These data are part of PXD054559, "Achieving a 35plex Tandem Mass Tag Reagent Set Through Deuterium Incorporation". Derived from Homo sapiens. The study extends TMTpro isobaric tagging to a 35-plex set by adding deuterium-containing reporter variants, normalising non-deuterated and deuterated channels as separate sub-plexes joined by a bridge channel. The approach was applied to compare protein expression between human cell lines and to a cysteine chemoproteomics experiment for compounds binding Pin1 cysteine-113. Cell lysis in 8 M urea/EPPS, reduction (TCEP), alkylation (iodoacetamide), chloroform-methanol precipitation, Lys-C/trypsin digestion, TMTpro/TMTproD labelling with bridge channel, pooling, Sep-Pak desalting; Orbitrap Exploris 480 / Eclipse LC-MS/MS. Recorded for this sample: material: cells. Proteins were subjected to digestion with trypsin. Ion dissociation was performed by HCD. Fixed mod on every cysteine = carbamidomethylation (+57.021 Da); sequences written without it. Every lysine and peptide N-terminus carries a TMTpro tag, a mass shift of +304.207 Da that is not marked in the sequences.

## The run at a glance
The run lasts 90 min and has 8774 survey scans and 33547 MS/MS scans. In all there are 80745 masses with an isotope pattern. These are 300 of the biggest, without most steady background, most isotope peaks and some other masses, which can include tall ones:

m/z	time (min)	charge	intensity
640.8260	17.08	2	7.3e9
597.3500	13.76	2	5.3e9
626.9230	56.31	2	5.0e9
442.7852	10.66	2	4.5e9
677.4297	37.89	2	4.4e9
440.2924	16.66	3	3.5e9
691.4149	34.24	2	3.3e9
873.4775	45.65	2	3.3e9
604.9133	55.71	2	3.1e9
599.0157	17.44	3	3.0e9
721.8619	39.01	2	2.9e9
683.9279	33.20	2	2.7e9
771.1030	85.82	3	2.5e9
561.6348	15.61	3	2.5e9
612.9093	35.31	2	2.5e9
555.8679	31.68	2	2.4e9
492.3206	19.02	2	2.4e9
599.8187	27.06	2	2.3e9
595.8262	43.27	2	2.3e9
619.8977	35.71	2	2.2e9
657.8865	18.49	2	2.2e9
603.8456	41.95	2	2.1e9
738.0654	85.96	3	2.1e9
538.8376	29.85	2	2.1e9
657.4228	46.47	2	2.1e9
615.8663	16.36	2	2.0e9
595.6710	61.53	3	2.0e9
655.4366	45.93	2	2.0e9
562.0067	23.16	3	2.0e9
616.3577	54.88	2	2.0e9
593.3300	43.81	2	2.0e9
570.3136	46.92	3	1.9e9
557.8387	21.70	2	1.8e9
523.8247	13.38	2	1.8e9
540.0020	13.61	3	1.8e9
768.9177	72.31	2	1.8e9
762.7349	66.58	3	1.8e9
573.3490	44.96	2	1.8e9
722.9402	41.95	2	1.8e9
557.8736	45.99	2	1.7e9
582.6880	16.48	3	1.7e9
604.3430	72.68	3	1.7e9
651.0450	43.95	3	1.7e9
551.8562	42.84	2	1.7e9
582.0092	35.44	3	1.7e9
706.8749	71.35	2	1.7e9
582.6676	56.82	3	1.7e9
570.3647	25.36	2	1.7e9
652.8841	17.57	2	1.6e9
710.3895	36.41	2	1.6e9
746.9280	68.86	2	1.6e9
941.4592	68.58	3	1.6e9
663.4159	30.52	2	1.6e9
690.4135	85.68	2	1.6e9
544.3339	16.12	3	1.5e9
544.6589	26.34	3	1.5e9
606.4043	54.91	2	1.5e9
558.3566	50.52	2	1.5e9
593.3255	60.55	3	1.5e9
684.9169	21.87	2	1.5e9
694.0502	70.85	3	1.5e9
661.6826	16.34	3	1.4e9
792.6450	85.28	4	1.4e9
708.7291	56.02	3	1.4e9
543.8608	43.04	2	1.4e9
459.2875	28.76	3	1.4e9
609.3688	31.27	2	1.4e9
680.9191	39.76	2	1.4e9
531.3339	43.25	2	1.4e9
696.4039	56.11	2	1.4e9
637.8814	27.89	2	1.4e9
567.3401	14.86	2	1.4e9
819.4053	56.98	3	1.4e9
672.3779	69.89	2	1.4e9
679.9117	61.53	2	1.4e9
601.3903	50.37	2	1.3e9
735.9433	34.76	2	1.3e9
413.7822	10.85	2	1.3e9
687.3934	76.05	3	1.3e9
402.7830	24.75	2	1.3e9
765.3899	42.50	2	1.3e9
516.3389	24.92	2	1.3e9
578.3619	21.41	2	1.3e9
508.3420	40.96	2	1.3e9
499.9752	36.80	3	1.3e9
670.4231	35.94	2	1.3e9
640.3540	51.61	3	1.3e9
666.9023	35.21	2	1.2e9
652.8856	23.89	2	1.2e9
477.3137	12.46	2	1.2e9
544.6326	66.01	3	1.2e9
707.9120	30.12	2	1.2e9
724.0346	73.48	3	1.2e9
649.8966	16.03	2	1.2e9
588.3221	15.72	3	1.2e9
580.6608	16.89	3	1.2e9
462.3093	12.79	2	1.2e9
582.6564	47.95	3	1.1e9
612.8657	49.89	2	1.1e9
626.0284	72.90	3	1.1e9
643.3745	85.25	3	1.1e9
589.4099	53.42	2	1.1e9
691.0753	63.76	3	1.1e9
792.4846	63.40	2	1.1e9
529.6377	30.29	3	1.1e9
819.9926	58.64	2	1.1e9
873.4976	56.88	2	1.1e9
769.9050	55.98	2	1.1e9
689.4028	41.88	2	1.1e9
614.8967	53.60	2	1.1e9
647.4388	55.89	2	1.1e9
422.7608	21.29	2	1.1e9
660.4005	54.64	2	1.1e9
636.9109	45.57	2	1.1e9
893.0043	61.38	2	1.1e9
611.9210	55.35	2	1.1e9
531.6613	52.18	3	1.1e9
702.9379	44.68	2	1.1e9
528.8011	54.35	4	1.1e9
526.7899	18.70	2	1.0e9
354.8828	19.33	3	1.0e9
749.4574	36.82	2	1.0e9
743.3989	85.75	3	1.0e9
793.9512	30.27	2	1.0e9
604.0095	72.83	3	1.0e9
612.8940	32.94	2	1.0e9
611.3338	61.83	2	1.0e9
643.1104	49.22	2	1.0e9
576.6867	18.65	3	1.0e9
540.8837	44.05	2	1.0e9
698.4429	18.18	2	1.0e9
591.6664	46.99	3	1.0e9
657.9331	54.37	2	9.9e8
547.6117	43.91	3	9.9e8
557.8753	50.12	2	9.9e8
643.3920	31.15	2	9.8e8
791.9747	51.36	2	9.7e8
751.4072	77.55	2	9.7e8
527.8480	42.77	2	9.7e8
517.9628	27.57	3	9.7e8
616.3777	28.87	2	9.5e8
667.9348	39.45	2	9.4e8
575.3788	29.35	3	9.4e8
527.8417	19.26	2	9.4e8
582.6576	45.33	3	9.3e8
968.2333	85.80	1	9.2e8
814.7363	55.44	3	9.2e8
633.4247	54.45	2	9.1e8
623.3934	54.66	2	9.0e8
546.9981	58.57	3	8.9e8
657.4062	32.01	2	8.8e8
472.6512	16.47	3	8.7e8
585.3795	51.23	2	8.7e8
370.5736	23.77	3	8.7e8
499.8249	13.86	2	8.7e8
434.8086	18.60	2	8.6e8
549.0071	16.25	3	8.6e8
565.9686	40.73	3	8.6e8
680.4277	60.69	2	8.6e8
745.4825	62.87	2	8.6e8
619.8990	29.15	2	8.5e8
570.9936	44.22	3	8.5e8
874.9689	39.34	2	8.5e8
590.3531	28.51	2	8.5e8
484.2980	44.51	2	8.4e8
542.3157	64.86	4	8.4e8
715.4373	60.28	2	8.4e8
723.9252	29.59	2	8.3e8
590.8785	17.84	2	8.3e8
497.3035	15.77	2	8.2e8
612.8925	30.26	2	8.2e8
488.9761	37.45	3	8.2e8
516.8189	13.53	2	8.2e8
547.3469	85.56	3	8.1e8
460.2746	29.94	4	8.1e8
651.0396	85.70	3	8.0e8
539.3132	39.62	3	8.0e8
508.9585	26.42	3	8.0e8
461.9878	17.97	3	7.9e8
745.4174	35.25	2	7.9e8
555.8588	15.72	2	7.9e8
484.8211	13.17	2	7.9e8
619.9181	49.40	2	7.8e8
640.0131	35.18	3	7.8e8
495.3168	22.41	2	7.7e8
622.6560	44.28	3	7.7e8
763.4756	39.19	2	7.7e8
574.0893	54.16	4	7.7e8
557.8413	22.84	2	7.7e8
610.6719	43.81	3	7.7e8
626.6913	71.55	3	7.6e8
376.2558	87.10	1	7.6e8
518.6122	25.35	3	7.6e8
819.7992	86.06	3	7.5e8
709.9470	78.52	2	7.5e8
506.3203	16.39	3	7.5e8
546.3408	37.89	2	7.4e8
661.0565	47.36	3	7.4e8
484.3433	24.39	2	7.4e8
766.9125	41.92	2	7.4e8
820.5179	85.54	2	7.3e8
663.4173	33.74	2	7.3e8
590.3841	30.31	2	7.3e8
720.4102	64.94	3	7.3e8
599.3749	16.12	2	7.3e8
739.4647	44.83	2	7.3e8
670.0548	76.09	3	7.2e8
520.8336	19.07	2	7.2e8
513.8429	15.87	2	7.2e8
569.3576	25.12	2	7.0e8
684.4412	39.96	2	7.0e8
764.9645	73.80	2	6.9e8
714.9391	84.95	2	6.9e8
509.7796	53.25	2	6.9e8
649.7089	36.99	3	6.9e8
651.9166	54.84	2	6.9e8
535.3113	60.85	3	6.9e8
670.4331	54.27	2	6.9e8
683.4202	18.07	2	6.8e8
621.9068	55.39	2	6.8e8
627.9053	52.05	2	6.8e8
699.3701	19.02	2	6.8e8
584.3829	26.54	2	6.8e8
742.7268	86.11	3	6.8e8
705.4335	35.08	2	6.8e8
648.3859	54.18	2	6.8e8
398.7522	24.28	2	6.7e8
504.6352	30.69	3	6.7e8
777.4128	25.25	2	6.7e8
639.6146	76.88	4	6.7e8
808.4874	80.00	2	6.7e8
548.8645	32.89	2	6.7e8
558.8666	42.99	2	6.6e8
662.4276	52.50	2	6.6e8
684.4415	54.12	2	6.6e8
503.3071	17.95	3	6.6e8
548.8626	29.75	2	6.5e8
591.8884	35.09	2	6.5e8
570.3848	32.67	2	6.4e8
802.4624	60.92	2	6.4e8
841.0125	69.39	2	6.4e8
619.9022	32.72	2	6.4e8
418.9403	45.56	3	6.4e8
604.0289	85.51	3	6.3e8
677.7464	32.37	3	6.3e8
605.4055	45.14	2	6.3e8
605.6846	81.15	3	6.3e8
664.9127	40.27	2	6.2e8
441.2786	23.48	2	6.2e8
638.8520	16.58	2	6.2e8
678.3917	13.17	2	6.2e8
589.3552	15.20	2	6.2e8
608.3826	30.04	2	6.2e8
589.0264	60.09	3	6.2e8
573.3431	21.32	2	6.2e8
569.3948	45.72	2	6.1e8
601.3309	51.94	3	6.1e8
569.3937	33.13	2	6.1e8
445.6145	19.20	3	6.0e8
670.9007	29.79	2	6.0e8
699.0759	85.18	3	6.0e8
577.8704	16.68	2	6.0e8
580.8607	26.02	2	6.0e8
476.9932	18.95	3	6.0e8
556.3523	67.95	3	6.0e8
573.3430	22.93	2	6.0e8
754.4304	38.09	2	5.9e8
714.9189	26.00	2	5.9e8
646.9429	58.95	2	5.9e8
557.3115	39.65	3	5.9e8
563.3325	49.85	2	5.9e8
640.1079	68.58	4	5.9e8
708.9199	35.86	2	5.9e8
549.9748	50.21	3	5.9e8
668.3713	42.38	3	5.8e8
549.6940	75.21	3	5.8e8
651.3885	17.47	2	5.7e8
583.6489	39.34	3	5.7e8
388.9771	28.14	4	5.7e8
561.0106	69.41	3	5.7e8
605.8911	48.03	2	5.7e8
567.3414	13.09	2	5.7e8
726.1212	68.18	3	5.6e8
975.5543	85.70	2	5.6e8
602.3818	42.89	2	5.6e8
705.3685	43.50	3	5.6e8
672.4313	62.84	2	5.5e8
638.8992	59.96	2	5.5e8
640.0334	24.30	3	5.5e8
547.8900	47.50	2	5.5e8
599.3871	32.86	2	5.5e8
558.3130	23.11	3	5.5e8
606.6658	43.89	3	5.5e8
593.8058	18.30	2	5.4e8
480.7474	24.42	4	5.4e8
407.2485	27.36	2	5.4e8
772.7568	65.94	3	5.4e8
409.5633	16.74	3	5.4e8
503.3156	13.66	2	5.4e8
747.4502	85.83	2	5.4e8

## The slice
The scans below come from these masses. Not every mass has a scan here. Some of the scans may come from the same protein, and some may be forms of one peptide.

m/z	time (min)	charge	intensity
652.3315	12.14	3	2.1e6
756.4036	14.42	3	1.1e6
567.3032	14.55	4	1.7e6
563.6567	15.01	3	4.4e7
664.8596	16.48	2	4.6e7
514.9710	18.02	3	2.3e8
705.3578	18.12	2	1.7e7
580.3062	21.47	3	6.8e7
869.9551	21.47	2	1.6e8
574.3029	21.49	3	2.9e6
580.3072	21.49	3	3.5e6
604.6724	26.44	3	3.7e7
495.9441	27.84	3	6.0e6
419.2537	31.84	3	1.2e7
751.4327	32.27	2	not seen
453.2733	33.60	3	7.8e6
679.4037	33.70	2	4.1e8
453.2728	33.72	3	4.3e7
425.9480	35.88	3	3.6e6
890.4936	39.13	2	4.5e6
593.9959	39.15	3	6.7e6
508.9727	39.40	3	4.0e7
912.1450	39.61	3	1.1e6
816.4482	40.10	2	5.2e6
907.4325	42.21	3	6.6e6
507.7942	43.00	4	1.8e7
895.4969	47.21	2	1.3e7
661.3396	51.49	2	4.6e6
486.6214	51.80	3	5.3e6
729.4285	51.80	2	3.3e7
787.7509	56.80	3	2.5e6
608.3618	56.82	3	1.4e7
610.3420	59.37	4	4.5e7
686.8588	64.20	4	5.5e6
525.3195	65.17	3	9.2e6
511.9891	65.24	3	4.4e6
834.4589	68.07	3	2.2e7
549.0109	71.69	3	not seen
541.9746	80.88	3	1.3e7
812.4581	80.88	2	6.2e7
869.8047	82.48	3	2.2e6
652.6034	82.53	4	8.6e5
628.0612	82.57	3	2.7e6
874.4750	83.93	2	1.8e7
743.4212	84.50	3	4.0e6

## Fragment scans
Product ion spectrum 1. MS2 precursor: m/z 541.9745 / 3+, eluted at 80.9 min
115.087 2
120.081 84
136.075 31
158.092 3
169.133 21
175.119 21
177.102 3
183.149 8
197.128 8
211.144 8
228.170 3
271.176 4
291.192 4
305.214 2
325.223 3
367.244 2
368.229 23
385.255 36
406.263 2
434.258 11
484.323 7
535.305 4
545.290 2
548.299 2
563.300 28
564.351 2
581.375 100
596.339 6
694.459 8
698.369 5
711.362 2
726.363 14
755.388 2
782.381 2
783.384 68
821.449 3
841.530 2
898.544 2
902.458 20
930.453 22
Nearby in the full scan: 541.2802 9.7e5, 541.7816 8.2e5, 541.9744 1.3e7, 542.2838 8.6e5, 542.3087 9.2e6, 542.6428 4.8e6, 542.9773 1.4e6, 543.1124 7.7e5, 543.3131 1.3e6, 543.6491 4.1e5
Candidates, best first:
1. EEYGFLPVPLR	0.99
Annotation:
120.081: immonium F
136.075: immonium Y
158.092: y1-NH3
169.133: PV-CO internal
175.119: y1
183.149: LP-CO internal
197.128: PV internal
211.144: LP internal
271.176: y2-NH3
291.192: y5²⁺
305.214: intact tag
367.244: y3-H2O
368.229: y3-NH3
385.255: y3
406.263: a1
434.258: b1
484.323: y4
535.305: a2
545.290: b2-H2O
563.300: b2
564.351: y5-NH3
581.375: y5
694.459: y6
698.369: a3
726.363: b3
755.388: a4
783.384: b4
841.530: y7
898.544: y8
902.458: a5
930.453: b5

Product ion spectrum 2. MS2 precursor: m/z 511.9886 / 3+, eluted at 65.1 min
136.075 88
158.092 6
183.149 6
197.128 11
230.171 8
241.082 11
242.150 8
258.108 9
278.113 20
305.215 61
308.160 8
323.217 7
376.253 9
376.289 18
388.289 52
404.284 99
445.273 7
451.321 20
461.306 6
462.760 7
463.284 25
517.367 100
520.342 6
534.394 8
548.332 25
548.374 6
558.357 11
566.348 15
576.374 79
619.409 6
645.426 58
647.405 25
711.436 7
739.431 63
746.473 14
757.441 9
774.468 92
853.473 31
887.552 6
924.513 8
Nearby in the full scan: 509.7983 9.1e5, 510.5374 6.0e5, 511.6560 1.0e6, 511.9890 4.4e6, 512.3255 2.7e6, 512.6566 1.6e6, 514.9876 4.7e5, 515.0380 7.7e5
Candidates, best first:
1. VIQEIVD[-18.0106]K	0.80
Annotation:
242.150: IQ internal
258.108: QE internal
305.215: intact tag
376.289: a1
404.284: b1
445.273: y5²⁺
451.321: y1
517.367: b2
548.332: y2
645.426: b3
647.405: y3
746.473: a4
757.441: b4-NH3
774.468: b4
887.552: b5

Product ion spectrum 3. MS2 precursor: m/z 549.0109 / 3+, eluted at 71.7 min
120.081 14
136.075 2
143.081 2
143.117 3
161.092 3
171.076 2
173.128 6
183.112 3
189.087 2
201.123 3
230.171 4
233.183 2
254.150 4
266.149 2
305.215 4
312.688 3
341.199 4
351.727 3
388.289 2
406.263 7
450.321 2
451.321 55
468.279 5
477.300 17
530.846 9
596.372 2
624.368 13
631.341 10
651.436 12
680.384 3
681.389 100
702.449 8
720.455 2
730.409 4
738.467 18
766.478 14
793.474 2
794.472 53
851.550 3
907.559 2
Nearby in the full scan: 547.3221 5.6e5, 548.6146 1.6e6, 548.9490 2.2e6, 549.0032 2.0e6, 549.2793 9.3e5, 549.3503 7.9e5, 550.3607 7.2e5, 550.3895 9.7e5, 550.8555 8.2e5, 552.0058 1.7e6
Candidates, best first:
1. TAFGIISTVK	0.99
Annotation:
120.081: immonium F
161.092: ST-CO internal
171.076: ST-H2O internal
173.128: IS-CO internal
183.112: IS-H2O internal
189.087: ST internal
201.123: IS internal
305.215: intact tag
406.263: b1
451.321: y1
477.300: b2
596.372: a3
624.368: b3
651.436: y3
681.389: b4
720.455: y4-H2O
738.467: y4
766.478: a5
794.472: b5
851.550: y5
907.559: b6

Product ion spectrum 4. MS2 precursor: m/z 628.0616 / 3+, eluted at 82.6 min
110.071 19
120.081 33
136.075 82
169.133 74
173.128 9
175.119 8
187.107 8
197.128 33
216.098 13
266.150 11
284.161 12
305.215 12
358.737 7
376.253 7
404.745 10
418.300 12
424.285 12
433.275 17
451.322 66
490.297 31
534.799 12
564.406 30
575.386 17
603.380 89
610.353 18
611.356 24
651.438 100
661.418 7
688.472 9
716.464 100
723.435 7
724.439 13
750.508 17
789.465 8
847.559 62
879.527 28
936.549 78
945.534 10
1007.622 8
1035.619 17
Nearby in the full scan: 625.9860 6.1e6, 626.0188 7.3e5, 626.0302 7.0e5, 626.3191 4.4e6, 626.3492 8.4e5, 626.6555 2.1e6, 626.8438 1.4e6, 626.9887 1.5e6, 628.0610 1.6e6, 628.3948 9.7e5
Candidates, best first:
1. QGLLYGVPVSLK	0.99
Annotation:
136.075: immonium Y
169.133: VP-CO internal
187.107: VS internal
197.128: VP internal
266.150: PVS-H2O internal
284.161: PVS internal
305.215: intact tag
424.285: y5²⁺
433.275: b1
451.322: y1
490.297: b2
564.406: y2
575.386: a3
603.380: b3
651.438: y3
688.472: a4
716.464: b4
750.508: y4
847.559: y5
879.527: b5
936.549: b6
1007.622: a7
1035.619: b7

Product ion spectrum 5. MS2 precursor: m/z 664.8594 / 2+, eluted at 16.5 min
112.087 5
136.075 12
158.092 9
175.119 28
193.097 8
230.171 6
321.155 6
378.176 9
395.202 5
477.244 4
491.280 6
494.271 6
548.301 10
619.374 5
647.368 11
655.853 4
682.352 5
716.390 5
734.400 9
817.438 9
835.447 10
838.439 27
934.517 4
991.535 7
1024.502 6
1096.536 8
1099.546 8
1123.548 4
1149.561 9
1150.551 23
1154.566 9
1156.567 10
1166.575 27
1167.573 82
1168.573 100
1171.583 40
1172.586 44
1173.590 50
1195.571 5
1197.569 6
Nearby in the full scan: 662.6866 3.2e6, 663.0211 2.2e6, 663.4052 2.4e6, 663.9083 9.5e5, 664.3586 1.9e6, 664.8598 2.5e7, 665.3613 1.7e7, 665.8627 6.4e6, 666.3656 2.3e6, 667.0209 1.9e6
Candidates, best first:
1. GEGVSTVGYR	0.99
Annotation:
112.087: immonium R-NH3
136.075: immonium Y
158.092: y1-NH3
175.119: y1
321.155: y2-NH3
378.176: y3-NH3
395.202: y3
477.244: y4-NH3
491.280: b2
494.271: y4
548.301: b3
619.374: a4
647.368: b4
655.853: parent-H2O²⁺
682.352: y6
716.390: b5-H2O
734.400: b5
817.438: b6-H2O
835.447: b6
838.439: y8
934.517: b7
991.535: b8

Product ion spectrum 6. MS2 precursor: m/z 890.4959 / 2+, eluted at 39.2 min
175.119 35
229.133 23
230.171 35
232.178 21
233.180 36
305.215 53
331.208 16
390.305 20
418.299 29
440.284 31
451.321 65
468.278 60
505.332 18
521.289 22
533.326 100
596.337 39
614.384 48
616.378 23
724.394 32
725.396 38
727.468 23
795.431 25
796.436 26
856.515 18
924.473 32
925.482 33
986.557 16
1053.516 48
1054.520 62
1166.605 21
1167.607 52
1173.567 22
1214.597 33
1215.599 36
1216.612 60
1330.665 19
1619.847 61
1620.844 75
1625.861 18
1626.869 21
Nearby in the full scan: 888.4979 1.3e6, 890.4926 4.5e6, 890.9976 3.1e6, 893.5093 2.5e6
Candidates, best first:
1. YQQAEELYK	0.99
Annotation:
305.215: intact tag
440.284: a1
451.321: y1
468.278: b1
596.337: b2
614.384: y2
724.394: b3
727.468: y3
795.431: b4
856.515: y4
924.473: b5
925.482: b5+i
1053.516: b6
1054.520: b6+i
1166.605: b7

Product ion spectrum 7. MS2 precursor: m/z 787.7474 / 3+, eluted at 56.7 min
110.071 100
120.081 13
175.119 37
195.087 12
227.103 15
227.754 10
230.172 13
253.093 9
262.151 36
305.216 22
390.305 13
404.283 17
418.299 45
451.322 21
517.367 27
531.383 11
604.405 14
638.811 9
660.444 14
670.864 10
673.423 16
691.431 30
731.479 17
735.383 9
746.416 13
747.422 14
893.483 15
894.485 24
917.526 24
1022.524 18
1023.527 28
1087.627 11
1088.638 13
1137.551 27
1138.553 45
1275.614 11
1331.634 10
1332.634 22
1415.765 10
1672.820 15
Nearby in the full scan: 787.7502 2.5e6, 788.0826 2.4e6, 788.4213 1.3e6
Candidates, best first:
1. LVSSPELGHDEFSTQALAR	0.99
Annotation:
110.071: immonium H
120.081: immonium F
175.119: y1
195.087: GH internal
227.103: PE internal
253.093: HD internal
305.216: intact tag
390.305: a1
418.299: b1
517.367: b2
604.405: b3
673.423: b4-H2O
691.431: b4
746.416: y7
893.483: y8
917.526: b6
1022.524: y9
1087.627: b8
1088.638: b8+i
1137.551: y10
1331.634: y12

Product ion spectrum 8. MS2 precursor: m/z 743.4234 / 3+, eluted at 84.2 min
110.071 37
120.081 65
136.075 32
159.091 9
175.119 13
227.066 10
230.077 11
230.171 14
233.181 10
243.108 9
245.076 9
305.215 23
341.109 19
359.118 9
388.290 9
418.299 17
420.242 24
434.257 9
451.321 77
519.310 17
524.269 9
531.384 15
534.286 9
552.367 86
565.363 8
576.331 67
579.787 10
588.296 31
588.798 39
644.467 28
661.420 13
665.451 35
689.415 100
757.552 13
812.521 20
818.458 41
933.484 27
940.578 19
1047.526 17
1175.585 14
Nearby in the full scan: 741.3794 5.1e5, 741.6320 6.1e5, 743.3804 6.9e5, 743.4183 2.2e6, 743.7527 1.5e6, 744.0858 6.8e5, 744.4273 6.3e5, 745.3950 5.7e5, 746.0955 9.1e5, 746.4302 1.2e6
Candidates, best first:
1. DVGIEDNQLGAFLTK	0.90
Annotation:
120.081: immonium F
227.066: ED-H2O internal
230.077: DN internal
243.108: NQ internal
245.076: ED internal
305.215: intact tag
341.109: EDN-H2O internal
359.118: EDN internal
420.242: b1
451.321: y1
519.310: b2
552.367: y2
576.331: b3
661.420: a4
665.451: y3
689.415: b4
812.521: y4
818.458: b5
933.484: b6
940.578: y6
1047.526: b7
1175.585: b8

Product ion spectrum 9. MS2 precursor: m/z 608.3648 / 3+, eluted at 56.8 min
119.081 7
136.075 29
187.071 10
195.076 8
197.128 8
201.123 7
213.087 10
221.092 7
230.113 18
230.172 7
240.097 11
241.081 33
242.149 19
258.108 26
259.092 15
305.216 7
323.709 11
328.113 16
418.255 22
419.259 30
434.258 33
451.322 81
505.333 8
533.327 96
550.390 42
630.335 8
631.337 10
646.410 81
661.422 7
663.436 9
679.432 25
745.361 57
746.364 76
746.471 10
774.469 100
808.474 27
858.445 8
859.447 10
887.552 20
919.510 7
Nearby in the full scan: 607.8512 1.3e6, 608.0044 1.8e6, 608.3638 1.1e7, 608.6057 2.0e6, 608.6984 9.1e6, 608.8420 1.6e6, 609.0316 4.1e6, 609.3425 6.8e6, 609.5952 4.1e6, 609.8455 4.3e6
Candidates, best first:
1. EVLQLQEEVK	0.99
Annotation:
230.113: QE-CO internal
240.097: QE-H2O internal
241.081: EE-H2O internal
242.149: LQ internal
258.108: QE internal
259.092: EE internal
305.216: intact tag
434.258: b1
451.322: y1
505.333: a2
533.327: b2
550.390: y2
646.410: b3
661.422: y3-H2O
679.432: y3
746.471: a4
774.469: b4
808.474: y4
887.552: b5
919.510: y5-NH3

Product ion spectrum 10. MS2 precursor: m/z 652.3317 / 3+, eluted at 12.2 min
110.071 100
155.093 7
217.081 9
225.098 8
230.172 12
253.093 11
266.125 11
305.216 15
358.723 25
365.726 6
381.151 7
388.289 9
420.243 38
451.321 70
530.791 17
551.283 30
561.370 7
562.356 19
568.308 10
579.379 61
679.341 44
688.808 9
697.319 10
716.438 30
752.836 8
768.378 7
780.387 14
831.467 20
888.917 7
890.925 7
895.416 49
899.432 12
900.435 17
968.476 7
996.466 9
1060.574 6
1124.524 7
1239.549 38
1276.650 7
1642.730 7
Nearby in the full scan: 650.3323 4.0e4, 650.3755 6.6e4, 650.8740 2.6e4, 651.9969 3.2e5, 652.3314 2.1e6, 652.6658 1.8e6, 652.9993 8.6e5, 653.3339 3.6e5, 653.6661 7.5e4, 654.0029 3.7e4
Candidates, best first:
1. DMQTDTQDHQK	0.99
Annotation:
110.071: immonium H
217.081: TD internal
225.098: DH-CO internal
253.093: DH internal
266.125: HQ internal
305.216: intact tag
358.723: y3²⁺
381.151: QDH internal
420.243: b1
451.321: y1
530.791: y6²⁺
551.283: b2
561.370: y2-H2O
562.356: y2-NH3
579.379: y2
679.341: b3
688.808: b9²⁺
716.438: y3
752.836: b10²⁺
768.378: y10²⁺
780.387: b4
831.467: y4
895.416: b5
968.476: a6
996.466: b6
1060.574: y6
1124.524: b7
1239.549: b8
1276.650: y8

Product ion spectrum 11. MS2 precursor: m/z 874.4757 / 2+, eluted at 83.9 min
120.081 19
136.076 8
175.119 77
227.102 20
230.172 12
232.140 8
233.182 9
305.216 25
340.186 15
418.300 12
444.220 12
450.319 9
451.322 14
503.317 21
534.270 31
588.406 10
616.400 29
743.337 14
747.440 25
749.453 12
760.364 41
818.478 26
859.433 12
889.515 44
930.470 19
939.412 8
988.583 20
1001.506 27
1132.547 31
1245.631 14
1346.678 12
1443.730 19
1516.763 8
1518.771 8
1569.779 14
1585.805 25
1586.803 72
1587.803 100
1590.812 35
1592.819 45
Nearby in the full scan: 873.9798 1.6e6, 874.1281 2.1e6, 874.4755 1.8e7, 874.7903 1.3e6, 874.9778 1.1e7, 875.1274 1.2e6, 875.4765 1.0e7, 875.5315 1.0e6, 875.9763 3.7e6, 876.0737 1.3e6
Candidates, best first:
1. PTLMAAVPEIMDR	0.99
Annotation:
175.119: y1
227.102: PE internal
305.216: intact tag
340.186: PEI internal
503.317: b2
534.270: y4
588.406: a3
616.400: b3
743.337: y6-NH3
747.440: b4
760.364: y6
818.478: b5
859.433: y7
889.515: b6
930.470: y8
988.583: b7
1001.506: y9
1132.547: y10
1245.631: y11
1346.678: y12

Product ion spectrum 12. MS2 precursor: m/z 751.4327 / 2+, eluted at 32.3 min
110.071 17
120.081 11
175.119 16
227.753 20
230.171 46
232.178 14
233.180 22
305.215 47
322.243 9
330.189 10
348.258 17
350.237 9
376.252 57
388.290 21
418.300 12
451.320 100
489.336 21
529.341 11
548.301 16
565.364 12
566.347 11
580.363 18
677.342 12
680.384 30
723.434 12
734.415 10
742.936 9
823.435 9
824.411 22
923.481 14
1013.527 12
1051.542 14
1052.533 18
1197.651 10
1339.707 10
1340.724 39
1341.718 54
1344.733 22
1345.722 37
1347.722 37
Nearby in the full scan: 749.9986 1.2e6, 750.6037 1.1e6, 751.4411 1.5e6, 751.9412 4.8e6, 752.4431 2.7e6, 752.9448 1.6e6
Candidates, best first:
1. AICSSIDK	0.98
Annotation:
305.215: intact tag
348.258: a1
376.252: b1
451.320: y1
489.336: b2
566.347: y2
823.435: b5
1013.527: y6
1051.542: b7

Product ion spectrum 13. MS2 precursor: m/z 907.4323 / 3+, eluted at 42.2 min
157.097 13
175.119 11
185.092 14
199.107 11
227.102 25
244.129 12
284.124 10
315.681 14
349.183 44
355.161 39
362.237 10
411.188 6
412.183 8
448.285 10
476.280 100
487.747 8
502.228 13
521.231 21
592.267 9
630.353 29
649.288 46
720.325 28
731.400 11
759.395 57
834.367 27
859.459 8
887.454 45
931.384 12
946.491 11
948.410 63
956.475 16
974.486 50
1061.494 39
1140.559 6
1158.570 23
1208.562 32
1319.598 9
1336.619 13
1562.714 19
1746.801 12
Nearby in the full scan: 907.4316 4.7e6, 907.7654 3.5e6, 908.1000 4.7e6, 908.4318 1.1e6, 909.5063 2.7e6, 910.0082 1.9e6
Candidates, best first:
1. GNPGEQSPSPEQFINNAGAGDSSR	0.99
Annotation:
157.097: SP-CO internal
175.119: y1
185.092: SP internal
199.107: PE-CO internal
227.102: PE internal
284.124: PGE internal
349.183: y3
355.161: PEQ internal
362.237: b1
411.188: PSPE internal
412.183: PGEQ internal
448.285: a2
476.280: b2
502.228: PEQF internal
521.231: y5
592.267: y6
630.353: b4
649.288: y7
720.325: y8
731.400: a5
759.395: b5
834.367: y9
859.459: a6
887.454: b6
931.384: y10-NH3
946.491: a7
948.410: y10
956.475: b7-H2O
974.486: b7
1061.494: y11
1140.559: b9-H2O
1158.570: b9
1208.562: y12
1319.598: y13-NH3
1336.619: y13
1562.714: y15
1746.801: y17

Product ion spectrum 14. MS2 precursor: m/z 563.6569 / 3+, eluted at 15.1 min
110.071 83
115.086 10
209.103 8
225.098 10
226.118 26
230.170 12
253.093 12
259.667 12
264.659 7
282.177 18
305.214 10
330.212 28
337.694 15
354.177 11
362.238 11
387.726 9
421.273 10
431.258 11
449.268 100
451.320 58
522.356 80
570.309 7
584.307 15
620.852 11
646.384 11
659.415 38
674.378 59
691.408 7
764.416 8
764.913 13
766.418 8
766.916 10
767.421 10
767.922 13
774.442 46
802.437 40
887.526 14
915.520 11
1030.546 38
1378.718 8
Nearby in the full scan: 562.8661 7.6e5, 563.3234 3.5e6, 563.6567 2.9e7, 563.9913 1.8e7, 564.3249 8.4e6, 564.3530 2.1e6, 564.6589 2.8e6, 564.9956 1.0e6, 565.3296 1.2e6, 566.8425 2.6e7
Candidates, best first:
1. GSPQQIDHAK	0.99
Annotation:
110.071: immonium H
209.103: HA internal
225.098: DH-CO internal
226.118: PQ internal
253.093: DH internal
305.214: intact tag
330.212: y3²⁺
354.177: PQQ internal
362.238: b1
387.726: y4²⁺
421.273: a2
431.258: b2-H2O
449.268: b2
451.320: y1
522.356: y2
584.307: b8²⁺
620.852: y8²⁺
646.384: a4
659.415: y3
674.378: b4
774.442: y4
802.437: b5
887.526: y5
915.520: b6
1030.546: b7

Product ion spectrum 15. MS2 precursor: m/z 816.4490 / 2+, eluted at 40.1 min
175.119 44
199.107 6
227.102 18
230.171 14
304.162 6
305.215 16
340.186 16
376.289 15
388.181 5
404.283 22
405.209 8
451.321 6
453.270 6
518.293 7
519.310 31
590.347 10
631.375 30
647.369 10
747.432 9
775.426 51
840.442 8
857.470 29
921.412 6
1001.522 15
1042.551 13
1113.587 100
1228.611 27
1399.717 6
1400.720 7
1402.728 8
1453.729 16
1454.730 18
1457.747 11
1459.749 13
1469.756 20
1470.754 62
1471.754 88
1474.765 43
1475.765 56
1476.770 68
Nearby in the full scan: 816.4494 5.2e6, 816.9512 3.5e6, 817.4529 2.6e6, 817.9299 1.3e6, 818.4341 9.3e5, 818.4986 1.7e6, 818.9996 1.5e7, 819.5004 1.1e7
Candidates, best first:
1. VDAGQPELLTER	0.99
Annotation:
175.119: y1
199.107: PE-CO internal
227.102: PE internal
304.162: y2
305.215: intact tag
340.186: PEL internal
376.289: a1
388.181: y3-NH3
404.283: b1
405.209: y3
453.270: PELL internal
518.293: y4
519.310: b2
590.347: b3
631.375: y5
647.369: b4
747.432: a5
775.426: b5
840.442: y7-NH3
857.470: y7
1001.522: b7
1042.551: y9
1113.587: y10
1228.611: y11

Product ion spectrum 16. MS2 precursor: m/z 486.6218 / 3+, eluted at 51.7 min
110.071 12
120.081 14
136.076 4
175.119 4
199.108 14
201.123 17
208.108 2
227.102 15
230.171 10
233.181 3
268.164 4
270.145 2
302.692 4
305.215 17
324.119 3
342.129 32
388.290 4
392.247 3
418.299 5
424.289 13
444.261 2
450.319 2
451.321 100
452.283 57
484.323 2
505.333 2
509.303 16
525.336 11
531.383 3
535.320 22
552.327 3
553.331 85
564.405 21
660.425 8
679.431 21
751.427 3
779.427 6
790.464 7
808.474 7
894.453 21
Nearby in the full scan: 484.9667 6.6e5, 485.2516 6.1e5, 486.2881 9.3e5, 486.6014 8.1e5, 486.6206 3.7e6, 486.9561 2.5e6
Candidates, best first:
1. FTPEDLK	0.99
Annotation:
120.081: immonium F
199.108: TP internal
227.102: PE internal
305.215: intact tag
324.119: PED-H2O internal
342.129: PED internal
424.289: a1
444.261: y5-H2O²⁺
451.321: y1
452.283: b1
525.336: a2
535.320: b2-H2O
553.331: b2
564.405: y2
679.431: y3
751.427: a4
779.427: b4
790.464: y4-H2O
808.474: y4
894.453: b5

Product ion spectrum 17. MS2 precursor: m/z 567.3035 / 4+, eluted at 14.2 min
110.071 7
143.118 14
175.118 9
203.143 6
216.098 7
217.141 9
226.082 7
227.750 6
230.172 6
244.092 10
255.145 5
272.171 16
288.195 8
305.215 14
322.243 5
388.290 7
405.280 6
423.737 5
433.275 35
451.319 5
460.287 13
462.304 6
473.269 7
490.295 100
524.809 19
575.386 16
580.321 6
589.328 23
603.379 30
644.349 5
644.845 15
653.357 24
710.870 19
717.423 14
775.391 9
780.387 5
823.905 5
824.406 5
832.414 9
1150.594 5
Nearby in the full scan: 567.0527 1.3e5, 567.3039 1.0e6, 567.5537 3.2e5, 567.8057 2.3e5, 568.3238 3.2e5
Candidates, best first:
1. QGINEDQEESQKPR	0.99
Annotation:
175.118: y1
216.098: SQ internal
226.082: NE-H2O internal
244.092: NE internal
255.145: y2-NH3
272.171: y2
305.215: intact tag
405.280: a1
433.275: b1
460.287: y5²⁺
462.304: a2
473.269: b2-NH3
490.295: b2
524.809: y6²⁺
575.386: a3
580.321: y7-H2O²⁺
589.328: y7²⁺
603.379: b3
644.349: y8-H2O²⁺
644.845: y8-NH3²⁺
653.357: y8²⁺
710.870: y9²⁺
717.423: b4
775.391: y10²⁺
823.905: y11-NH3²⁺
824.406: y11-NH3²⁺+i
832.414: y11²⁺

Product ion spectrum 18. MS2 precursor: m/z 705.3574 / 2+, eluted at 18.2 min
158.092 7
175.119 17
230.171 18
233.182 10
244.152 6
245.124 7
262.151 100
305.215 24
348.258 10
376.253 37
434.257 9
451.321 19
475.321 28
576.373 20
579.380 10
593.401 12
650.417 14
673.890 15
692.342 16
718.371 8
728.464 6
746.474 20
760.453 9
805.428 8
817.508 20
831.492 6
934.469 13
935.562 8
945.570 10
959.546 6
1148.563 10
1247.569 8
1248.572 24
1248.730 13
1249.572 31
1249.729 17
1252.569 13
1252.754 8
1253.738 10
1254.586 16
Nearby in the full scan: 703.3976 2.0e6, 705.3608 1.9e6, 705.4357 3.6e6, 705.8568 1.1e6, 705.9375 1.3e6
Candidates, best first:
1. EEEIEVDSR	0.99
Annotation:
158.092: y1-NH3
175.119: y1
245.124: y2-NH3
262.151: y2
305.215: intact tag
434.257: b1
692.342: b3
718.371: y6
805.428: b4
934.469: b5
1148.563: b7

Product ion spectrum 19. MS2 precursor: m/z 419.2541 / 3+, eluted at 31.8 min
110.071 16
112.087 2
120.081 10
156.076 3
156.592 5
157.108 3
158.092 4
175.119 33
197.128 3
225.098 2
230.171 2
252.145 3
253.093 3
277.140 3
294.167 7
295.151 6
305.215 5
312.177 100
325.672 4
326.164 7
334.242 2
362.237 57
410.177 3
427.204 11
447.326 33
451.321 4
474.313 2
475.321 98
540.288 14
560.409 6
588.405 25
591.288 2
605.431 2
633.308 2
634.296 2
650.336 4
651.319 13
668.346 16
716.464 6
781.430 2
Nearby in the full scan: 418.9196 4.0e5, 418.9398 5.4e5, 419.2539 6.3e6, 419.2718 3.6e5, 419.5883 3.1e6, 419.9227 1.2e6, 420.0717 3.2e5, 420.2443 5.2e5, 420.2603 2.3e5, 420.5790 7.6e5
Candidates, best first:
1. GLLQLDHR	0.99
Annotation:
110.071: immonium H
112.087: immonium R-NH3
156.592: y2²⁺
157.108: y1-H2O
158.092: y1-NH3
175.119: y1
225.098: DH-CO internal
253.093: DH internal
294.167: y2-H2O
295.151: y2-NH3
305.215: intact tag
312.177: y2
325.672: y5-H2O²⁺
326.164: y5-NH3²⁺
334.242: a1
362.237: b1
410.177: y3-NH3
427.204: y3
447.326: a2
475.321: b2
540.288: y4
560.409: a3
588.405: b3
650.336: y5-H2O
651.319: y5-NH3
668.346: y5
716.464: b4
781.430: y6

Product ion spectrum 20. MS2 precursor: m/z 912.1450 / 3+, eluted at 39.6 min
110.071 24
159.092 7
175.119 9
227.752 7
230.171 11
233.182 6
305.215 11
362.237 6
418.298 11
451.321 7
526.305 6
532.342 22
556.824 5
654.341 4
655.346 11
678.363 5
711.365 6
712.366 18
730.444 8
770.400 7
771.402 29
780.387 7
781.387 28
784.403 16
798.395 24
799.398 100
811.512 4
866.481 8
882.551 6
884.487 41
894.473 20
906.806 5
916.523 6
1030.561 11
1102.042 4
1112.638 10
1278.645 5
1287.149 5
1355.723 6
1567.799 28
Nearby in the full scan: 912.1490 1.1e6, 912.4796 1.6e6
Candidates, best first:
1. LNPTWNHPDQDTEAGFKR	0.99
Annotation:
110.071: immonium H
159.092: immonium W
175.119: y1
305.215: intact tag
418.298: b1
532.342: b2
556.824: y7²⁺
678.363: y9²⁺
730.444: b4
784.403: y11²⁺
811.512: y4
882.551: y5
916.523: b5
1030.561: b6
1102.042: y16²⁺
1112.638: y7
1355.723: y9
1567.799: y11

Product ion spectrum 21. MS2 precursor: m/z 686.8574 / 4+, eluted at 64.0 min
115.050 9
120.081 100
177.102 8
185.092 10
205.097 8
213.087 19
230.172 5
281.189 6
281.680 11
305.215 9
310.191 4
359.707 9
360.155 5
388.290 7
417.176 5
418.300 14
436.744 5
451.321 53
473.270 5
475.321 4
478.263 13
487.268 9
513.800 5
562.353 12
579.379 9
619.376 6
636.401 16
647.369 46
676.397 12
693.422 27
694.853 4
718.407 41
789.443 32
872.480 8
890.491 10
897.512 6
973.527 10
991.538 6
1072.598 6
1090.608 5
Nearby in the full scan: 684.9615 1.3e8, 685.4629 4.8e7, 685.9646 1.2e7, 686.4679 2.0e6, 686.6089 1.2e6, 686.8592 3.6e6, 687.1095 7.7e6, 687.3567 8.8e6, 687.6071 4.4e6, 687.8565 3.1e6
Candidates, best first: no peptide assigned

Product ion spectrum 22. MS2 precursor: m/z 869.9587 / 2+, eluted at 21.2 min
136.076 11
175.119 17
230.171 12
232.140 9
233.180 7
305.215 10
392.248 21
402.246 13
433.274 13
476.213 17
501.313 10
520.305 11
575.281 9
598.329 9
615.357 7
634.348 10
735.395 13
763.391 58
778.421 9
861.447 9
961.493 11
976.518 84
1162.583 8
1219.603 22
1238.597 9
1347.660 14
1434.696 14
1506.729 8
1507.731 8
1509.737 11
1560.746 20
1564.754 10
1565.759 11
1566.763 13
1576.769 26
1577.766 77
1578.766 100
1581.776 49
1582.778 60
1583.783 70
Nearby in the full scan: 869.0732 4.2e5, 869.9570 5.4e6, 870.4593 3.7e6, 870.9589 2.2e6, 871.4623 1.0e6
Candidates, best first:
1. SQGGEPTYNVAVGR	0.99
Annotation:
136.076: immonium Y
175.119: y1
232.140: y2
305.215: intact tag
392.248: b1
402.246: y4
476.213: PTYN internal
501.313: y5
520.305: b2
575.281: PTYNV internal
598.329: y6-NH3
615.357: y6
634.348: b4
735.395: a5
763.391: b5
778.421: y7
861.447: parent-NH3²⁺
961.493: b7
976.518: y9
1162.583: y11
1219.603: y12
1238.597: b9
1347.660: y13

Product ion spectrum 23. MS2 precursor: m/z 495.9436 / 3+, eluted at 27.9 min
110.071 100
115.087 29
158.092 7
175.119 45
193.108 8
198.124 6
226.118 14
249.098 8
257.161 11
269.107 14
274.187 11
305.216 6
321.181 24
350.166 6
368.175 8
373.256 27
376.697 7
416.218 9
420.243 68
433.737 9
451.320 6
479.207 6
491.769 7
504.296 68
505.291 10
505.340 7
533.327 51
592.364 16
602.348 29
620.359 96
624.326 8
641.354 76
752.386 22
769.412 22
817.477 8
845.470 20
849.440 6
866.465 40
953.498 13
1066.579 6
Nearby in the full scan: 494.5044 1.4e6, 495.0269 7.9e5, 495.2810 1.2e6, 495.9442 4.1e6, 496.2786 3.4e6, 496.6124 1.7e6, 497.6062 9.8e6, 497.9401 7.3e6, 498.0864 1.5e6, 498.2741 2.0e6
Candidates, best first:
1. DLSPQHMVVR	0.99
Annotation:
110.071: immonium H
158.092: y1-NH3
175.119: y1
198.124: PQ-CO internal
226.118: PQ internal
257.161: y2-NH3
269.107: HM internal
274.187: y2
305.216: intact tag
321.181: y5²⁺
368.175: HMV internal
373.256: y3
376.697: y6-NH3²⁺
420.243: b1
433.737: y7²⁺
491.769: b6²⁺
504.296: y4
533.327: b2
592.364: a3
602.348: b3-H2O
620.359: b3
624.326: y5-NH3
641.354: y5
752.386: y6-NH3
769.412: y6
817.477: a5
845.470: b5
849.440: y7-NH3
866.465: y7
953.498: y8
1066.579: y9

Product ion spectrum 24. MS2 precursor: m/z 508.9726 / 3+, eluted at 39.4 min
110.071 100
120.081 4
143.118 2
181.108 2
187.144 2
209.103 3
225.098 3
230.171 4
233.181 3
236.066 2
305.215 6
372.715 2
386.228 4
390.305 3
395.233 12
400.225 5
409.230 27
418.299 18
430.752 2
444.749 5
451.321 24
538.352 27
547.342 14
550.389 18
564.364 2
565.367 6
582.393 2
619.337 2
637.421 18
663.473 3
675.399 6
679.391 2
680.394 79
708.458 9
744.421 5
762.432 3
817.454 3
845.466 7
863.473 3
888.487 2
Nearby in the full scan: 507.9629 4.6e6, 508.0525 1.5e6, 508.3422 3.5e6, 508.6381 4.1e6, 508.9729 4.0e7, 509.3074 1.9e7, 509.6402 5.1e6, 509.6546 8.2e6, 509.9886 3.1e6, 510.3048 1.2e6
Candidates, best first:
1. LFDHAVSK	0.99
Annotation:
110.071: immonium H
120.081: immonium F
181.108: HA-CO internal
209.103: HA internal
305.215: intact tag
390.305: a1
400.225: b4-H2O²⁺
409.230: b4²⁺
418.299: b1
444.749: b5²⁺
451.321: y1
538.352: y2
565.367: b2
637.421: y3
680.394: b3
708.458: y4
817.454: b4
888.487: b5

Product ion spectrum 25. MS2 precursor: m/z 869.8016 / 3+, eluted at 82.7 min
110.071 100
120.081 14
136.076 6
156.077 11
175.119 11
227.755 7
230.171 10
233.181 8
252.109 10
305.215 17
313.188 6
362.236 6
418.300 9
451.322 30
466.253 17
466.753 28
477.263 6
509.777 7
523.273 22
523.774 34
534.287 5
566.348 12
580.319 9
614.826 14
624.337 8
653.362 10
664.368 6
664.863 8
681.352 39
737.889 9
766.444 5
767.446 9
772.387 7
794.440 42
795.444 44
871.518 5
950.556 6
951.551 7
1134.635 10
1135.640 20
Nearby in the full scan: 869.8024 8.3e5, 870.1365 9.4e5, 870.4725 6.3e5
Candidates, best first:
1. GDGFIHNLSLDPSGVLDDK	0.99
Annotation:
110.071: immonium H
120.081: immonium F
252.109: HN internal
305.215: intact tag
362.236: b1
451.322: y1
466.253: b6²⁺
477.263: b2
523.273: b7²⁺
534.287: b3
566.348: y2
614.826: b9-NH3²⁺
653.362: a4
681.352: b4
766.444: a5
794.440: b5
950.556: y6
951.551: y6+i
1134.635: y8

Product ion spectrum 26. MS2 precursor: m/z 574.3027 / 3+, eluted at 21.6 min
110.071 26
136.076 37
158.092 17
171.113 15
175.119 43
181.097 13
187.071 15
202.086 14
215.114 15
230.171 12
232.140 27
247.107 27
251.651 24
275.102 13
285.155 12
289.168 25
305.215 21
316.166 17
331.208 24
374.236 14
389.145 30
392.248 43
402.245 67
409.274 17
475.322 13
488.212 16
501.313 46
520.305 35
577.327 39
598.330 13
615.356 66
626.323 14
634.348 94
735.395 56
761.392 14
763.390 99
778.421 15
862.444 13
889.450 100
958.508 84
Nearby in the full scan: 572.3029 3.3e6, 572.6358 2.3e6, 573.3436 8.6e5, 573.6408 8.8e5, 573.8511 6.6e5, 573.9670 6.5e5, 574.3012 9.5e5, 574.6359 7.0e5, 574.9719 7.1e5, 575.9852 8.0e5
Compared with scan 22, the neutral mass is about 18.02 Da lighter. Recurring here: that scan's b4, b5, y1, y2, y4, y5, y6 and y7. Moved by the same mass: that scan's y9 to 958.508.
Candidates, best first:
1. SQGGEPT[-18.0106]YNVAVGR	0.90
Annotation:
136.076: immonium Y
158.092: y1-NH3
171.113: VA internal
175.119: y1
181.097: PT[-18.0106] internal
187.071: GE internal
215.114: y2-NH3
232.140: y2
247.107: T[-18.0106]Y internal
285.155: NVA internal
305.215: intact tag
331.208: y3
392.248: b1
402.245: y4
501.313: y5
520.305: b2
577.327: b3
598.330: y6-NH3
615.356: y6
634.348: b4
735.395: a5
761.392: y7-NH3
763.390: b5
778.421: y7
958.508: y9

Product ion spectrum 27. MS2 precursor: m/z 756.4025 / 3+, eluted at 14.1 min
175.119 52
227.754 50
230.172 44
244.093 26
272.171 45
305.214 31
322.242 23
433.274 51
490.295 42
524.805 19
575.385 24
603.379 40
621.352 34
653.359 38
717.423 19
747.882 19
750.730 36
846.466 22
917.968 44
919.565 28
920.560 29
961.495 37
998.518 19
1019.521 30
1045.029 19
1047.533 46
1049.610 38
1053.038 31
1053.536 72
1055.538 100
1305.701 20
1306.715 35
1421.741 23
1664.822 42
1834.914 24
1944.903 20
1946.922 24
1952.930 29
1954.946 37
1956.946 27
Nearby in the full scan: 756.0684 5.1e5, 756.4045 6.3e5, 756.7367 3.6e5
Candidates, best first:
1. QGINEDQEESQKPR with an M+1 precursor	0.90
Annotation:
175.119: y1
272.171: y2
305.214: intact tag
433.274: b1
490.295: b2
524.805: y6²⁺
575.385: a3
603.379: b3
653.359: y8²⁺
717.423: b4
846.466: b5
919.565: y5
961.495: b6
1305.701: y8
1306.715: y8+i

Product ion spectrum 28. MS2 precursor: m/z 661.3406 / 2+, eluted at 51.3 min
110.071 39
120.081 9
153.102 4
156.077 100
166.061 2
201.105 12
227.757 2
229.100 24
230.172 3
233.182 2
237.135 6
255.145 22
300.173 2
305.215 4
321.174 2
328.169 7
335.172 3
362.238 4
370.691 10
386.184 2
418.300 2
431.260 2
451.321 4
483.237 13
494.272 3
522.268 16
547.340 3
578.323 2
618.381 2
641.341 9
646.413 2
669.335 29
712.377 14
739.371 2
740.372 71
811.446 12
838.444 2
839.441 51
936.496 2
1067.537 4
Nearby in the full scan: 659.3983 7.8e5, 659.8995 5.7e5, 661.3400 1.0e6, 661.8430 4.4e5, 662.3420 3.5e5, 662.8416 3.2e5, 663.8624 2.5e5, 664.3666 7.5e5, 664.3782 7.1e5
Candidates, best first:
1. GCFAVPMVH	0.99
Annotation:
110.071: immonium H
120.081: immonium F
156.077: y1
201.105: PM-CO internal
229.100: PM internal
237.135: y2-H2O
255.145: y2
305.215: intact tag
328.169: VPM internal
362.238: b1
386.184: y3
483.237: y4
494.272: a2
522.268: b2
641.341: a3
669.335: b3
712.377: a4
740.372: b4
811.446: a5
839.441: b5
936.496: b6
1067.537: b7

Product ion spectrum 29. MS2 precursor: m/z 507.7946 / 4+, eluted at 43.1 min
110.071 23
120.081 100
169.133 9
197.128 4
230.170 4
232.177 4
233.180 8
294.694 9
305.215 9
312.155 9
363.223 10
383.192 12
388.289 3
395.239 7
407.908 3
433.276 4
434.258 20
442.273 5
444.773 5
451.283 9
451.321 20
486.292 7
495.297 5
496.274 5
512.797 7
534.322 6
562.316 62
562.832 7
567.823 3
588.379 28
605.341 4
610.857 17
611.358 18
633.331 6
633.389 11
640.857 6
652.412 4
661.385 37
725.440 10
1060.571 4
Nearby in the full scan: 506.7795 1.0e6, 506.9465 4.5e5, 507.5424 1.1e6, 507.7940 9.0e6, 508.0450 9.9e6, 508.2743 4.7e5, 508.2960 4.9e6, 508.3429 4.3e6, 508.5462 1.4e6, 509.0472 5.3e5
Candidates, best first:
1. EQVFPVDALHHK	0.99
Annotation:
110.071: immonium H
120.081: immonium F
169.133: PV-CO internal
197.128: PV internal
294.694: y2²⁺
305.215: intact tag
312.155: PVD internal
363.223: y3²⁺
383.192: PVDA internal
434.258: b1
451.321: y1
496.274: PVDAL internal
512.797: y6²⁺
534.322: a2
562.316: b2
588.379: y2
610.857: y8²⁺
611.358: y8²⁺+i
633.389: a3
661.385: b3
725.440: y3

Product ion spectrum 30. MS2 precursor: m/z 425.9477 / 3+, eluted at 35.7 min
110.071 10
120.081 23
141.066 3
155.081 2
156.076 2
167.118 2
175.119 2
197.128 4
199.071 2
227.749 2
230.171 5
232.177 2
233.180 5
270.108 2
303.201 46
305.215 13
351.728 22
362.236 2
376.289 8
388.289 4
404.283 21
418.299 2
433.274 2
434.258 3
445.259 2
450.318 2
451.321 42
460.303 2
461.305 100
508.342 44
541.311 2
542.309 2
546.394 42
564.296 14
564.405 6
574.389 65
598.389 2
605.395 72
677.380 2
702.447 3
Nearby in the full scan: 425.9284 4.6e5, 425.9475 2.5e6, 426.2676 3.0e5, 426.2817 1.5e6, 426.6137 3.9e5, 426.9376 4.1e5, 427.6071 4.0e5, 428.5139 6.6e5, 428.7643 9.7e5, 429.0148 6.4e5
Candidates, best first:
1. VGLPPGK	0.99
Annotation:
155.081: PG internal
303.201: y3²⁺
305.215: intact tag
351.728: y4²⁺
376.289: a1
404.283: b1
451.321: y1
461.305: b2
508.342: y2
546.394: a3
574.389: b3
605.395: y3
702.447: y4

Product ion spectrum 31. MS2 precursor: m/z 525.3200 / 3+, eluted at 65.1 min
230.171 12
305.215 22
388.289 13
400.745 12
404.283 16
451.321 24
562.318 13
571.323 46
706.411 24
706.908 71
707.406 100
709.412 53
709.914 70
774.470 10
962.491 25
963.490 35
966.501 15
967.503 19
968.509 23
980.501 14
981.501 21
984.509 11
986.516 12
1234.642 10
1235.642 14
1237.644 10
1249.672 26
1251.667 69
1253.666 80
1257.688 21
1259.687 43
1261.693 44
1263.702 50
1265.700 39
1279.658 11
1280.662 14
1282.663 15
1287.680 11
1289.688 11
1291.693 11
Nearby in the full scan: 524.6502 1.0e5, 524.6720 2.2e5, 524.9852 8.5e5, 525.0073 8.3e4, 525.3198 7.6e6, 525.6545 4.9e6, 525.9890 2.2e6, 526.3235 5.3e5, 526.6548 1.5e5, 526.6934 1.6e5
Candidates, best first: not identified

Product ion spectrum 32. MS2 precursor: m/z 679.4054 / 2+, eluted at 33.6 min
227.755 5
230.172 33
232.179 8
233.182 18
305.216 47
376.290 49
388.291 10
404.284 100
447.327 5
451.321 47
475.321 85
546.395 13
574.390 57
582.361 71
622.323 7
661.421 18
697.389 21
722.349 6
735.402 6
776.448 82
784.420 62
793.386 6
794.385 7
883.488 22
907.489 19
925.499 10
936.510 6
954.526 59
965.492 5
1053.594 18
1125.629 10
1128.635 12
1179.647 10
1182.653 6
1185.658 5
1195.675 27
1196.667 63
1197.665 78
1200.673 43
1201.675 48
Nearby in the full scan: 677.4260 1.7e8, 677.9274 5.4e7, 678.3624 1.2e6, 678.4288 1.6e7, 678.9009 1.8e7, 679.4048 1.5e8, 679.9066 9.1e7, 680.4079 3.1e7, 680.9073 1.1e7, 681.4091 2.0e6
Candidates, best first:
1. VAVSDMK	0.99
Annotation:
305.216: intact tag
376.290: a1
404.284: b1
447.327: a2
451.321: y1
475.321: b2
546.395: a3
574.390: b3
582.361: y2
661.421: b4
697.389: y3
776.448: b5
784.420: y4
883.488: y5
907.489: b6
936.510: y6-H2O
954.526: y6

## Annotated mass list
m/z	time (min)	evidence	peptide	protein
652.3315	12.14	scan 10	DMQTDTQDHQK	NCKIPSD
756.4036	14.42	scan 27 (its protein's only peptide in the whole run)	QGINEDQEESQKPR with an M+1 precursor	TRMT10A (rests on one peptide)
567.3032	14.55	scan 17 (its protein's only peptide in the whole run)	QGINEDQEESQKPR	TRMT10A (rests on one peptide)
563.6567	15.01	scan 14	GSPQQIDHAK	KHSRP
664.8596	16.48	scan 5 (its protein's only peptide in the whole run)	GEGVSTVGYR	CCDC59 (rests on one peptide)
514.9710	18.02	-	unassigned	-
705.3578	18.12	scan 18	EEEIEVDSR	NOLC1
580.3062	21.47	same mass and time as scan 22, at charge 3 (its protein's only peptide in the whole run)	SQGGEPTYNVAVGR	PFN2 (rests on one peptide)
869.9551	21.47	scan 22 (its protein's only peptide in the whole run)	SQGGEPTYNVAVGR	PFN2 (rests on one peptide)
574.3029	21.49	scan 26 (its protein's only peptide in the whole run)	SQGGEPT[-18.0106]YNVAVGR	PFN2 (rests on one peptide)
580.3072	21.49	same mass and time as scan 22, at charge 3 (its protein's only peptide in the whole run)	SQGGEPTYNVAVGR	PFN2 (rests on one peptide)
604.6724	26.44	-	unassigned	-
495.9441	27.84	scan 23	DLSPQHMVVR	HARS2
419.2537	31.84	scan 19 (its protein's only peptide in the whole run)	GLLQLDHR	RSAD1 (rests on one peptide)
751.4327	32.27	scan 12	AICSSIDK	HARS2
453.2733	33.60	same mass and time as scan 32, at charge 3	VAVSDMK	ACO1
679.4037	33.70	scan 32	VAVSDMK	ACO1
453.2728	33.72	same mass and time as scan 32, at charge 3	VAVSDMK	ACO1
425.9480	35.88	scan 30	VGLPPGK	NOLC1
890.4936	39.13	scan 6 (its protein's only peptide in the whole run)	YQQAEELYK	KLC3 (rests on one peptide)
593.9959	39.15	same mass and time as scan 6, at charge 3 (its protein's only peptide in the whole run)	YQQAEELYK	KLC3 (rests on one peptide)
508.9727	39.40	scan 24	LFDHAVSK	ACSL4
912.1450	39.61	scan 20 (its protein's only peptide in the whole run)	LNPTWNHPDQDTEAGFKR	MYG1 (rests on one peptide)
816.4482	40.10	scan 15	VDAGQPELLTER	POLG2
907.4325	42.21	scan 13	GNPGEQSPSPEQFINNAGAGDSSR	CEP41
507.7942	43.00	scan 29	EQVFPVDALHHK	POLG2
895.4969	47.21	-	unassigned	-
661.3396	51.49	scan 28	GCFAVPMVH	COLGALT1
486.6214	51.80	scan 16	FTPEDLK	CEP41
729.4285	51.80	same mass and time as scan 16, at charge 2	FTPEDLK	CEP41
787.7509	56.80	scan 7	LVSSPELGHDEFSTQALAR	SPTBN2
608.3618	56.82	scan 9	EVLQLQEEVK	MRPS26
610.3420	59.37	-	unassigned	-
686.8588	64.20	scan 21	unassigned	-
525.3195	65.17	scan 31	unassigned	-
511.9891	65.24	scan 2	VIQEIVD[-18.0106]K (uncertain)	FXR2 (or a close relative), if the peptide is right
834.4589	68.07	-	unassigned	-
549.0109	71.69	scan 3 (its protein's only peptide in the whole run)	TAFGIISTVK	RPP30 (or a close relative) (rests on one peptide)
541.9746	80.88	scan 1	EEYGFLPVPLR	COLGALT1
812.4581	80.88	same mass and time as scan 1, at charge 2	EEYGFLPVPLR	COLGALT1
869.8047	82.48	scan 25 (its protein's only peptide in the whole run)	GDGFIHNLSLDPSGVLDDK	SETX (rests on one peptide)
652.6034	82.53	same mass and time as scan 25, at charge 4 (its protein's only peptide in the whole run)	GDGFIHNLSLDPSGVLDDK	SETX (rests on one peptide)
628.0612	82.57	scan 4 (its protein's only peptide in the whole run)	QGLLYGVPVSLK	FAAH (rests on one peptide)
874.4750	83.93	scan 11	PTLMAAVPEIMDR	ACSL4 (or a close relative)
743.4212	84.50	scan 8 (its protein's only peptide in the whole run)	DVGIEDNQLGAFLTK	MTERF3 (rests on one peptide)

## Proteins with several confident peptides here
- Scans 1 and 28: 2 peptides of Procollagen galactosyltransferase 1 (COLGALT1, Q8NBJ5). These scans cover residues 227-235 and 286-296 of its 622 residues.
- Scans 11 and 24: 2 peptides of Long-chain-fatty-acid--CoA ligase 4 (ACSL4, O60488). These scans cover residues 82-89 and 368-380 of its 711 residues. 1 of the peptides could also come from a close relative.
- Scans 12 and 23: 2 peptides of Histidine--tRNA ligase, mitochondrial (HARS2, P49590). These scans cover residues 65-74 and 234-241 of its 506 residues.
- Scans 13 and 16: 2 peptides of Centrosomal protein of 41 kDa (CEP41, Q9BYV8). These scans cover residues 113-136 and 302-308 of its 373 residues.
- Scans 15 and 29: 2 peptides of DNA polymerase subunit gamma-2 (POLG2, Q9UHN1). These scans cover residues 25-36 and 123-134 of its 485 residues.
- Scans 18 and 30: 2 peptides of Nucleolar and coiled-body phosphoprotein 1 (NOLC1, Q14978). These scans cover residues 112-118 and 630-638 of its 699 residues.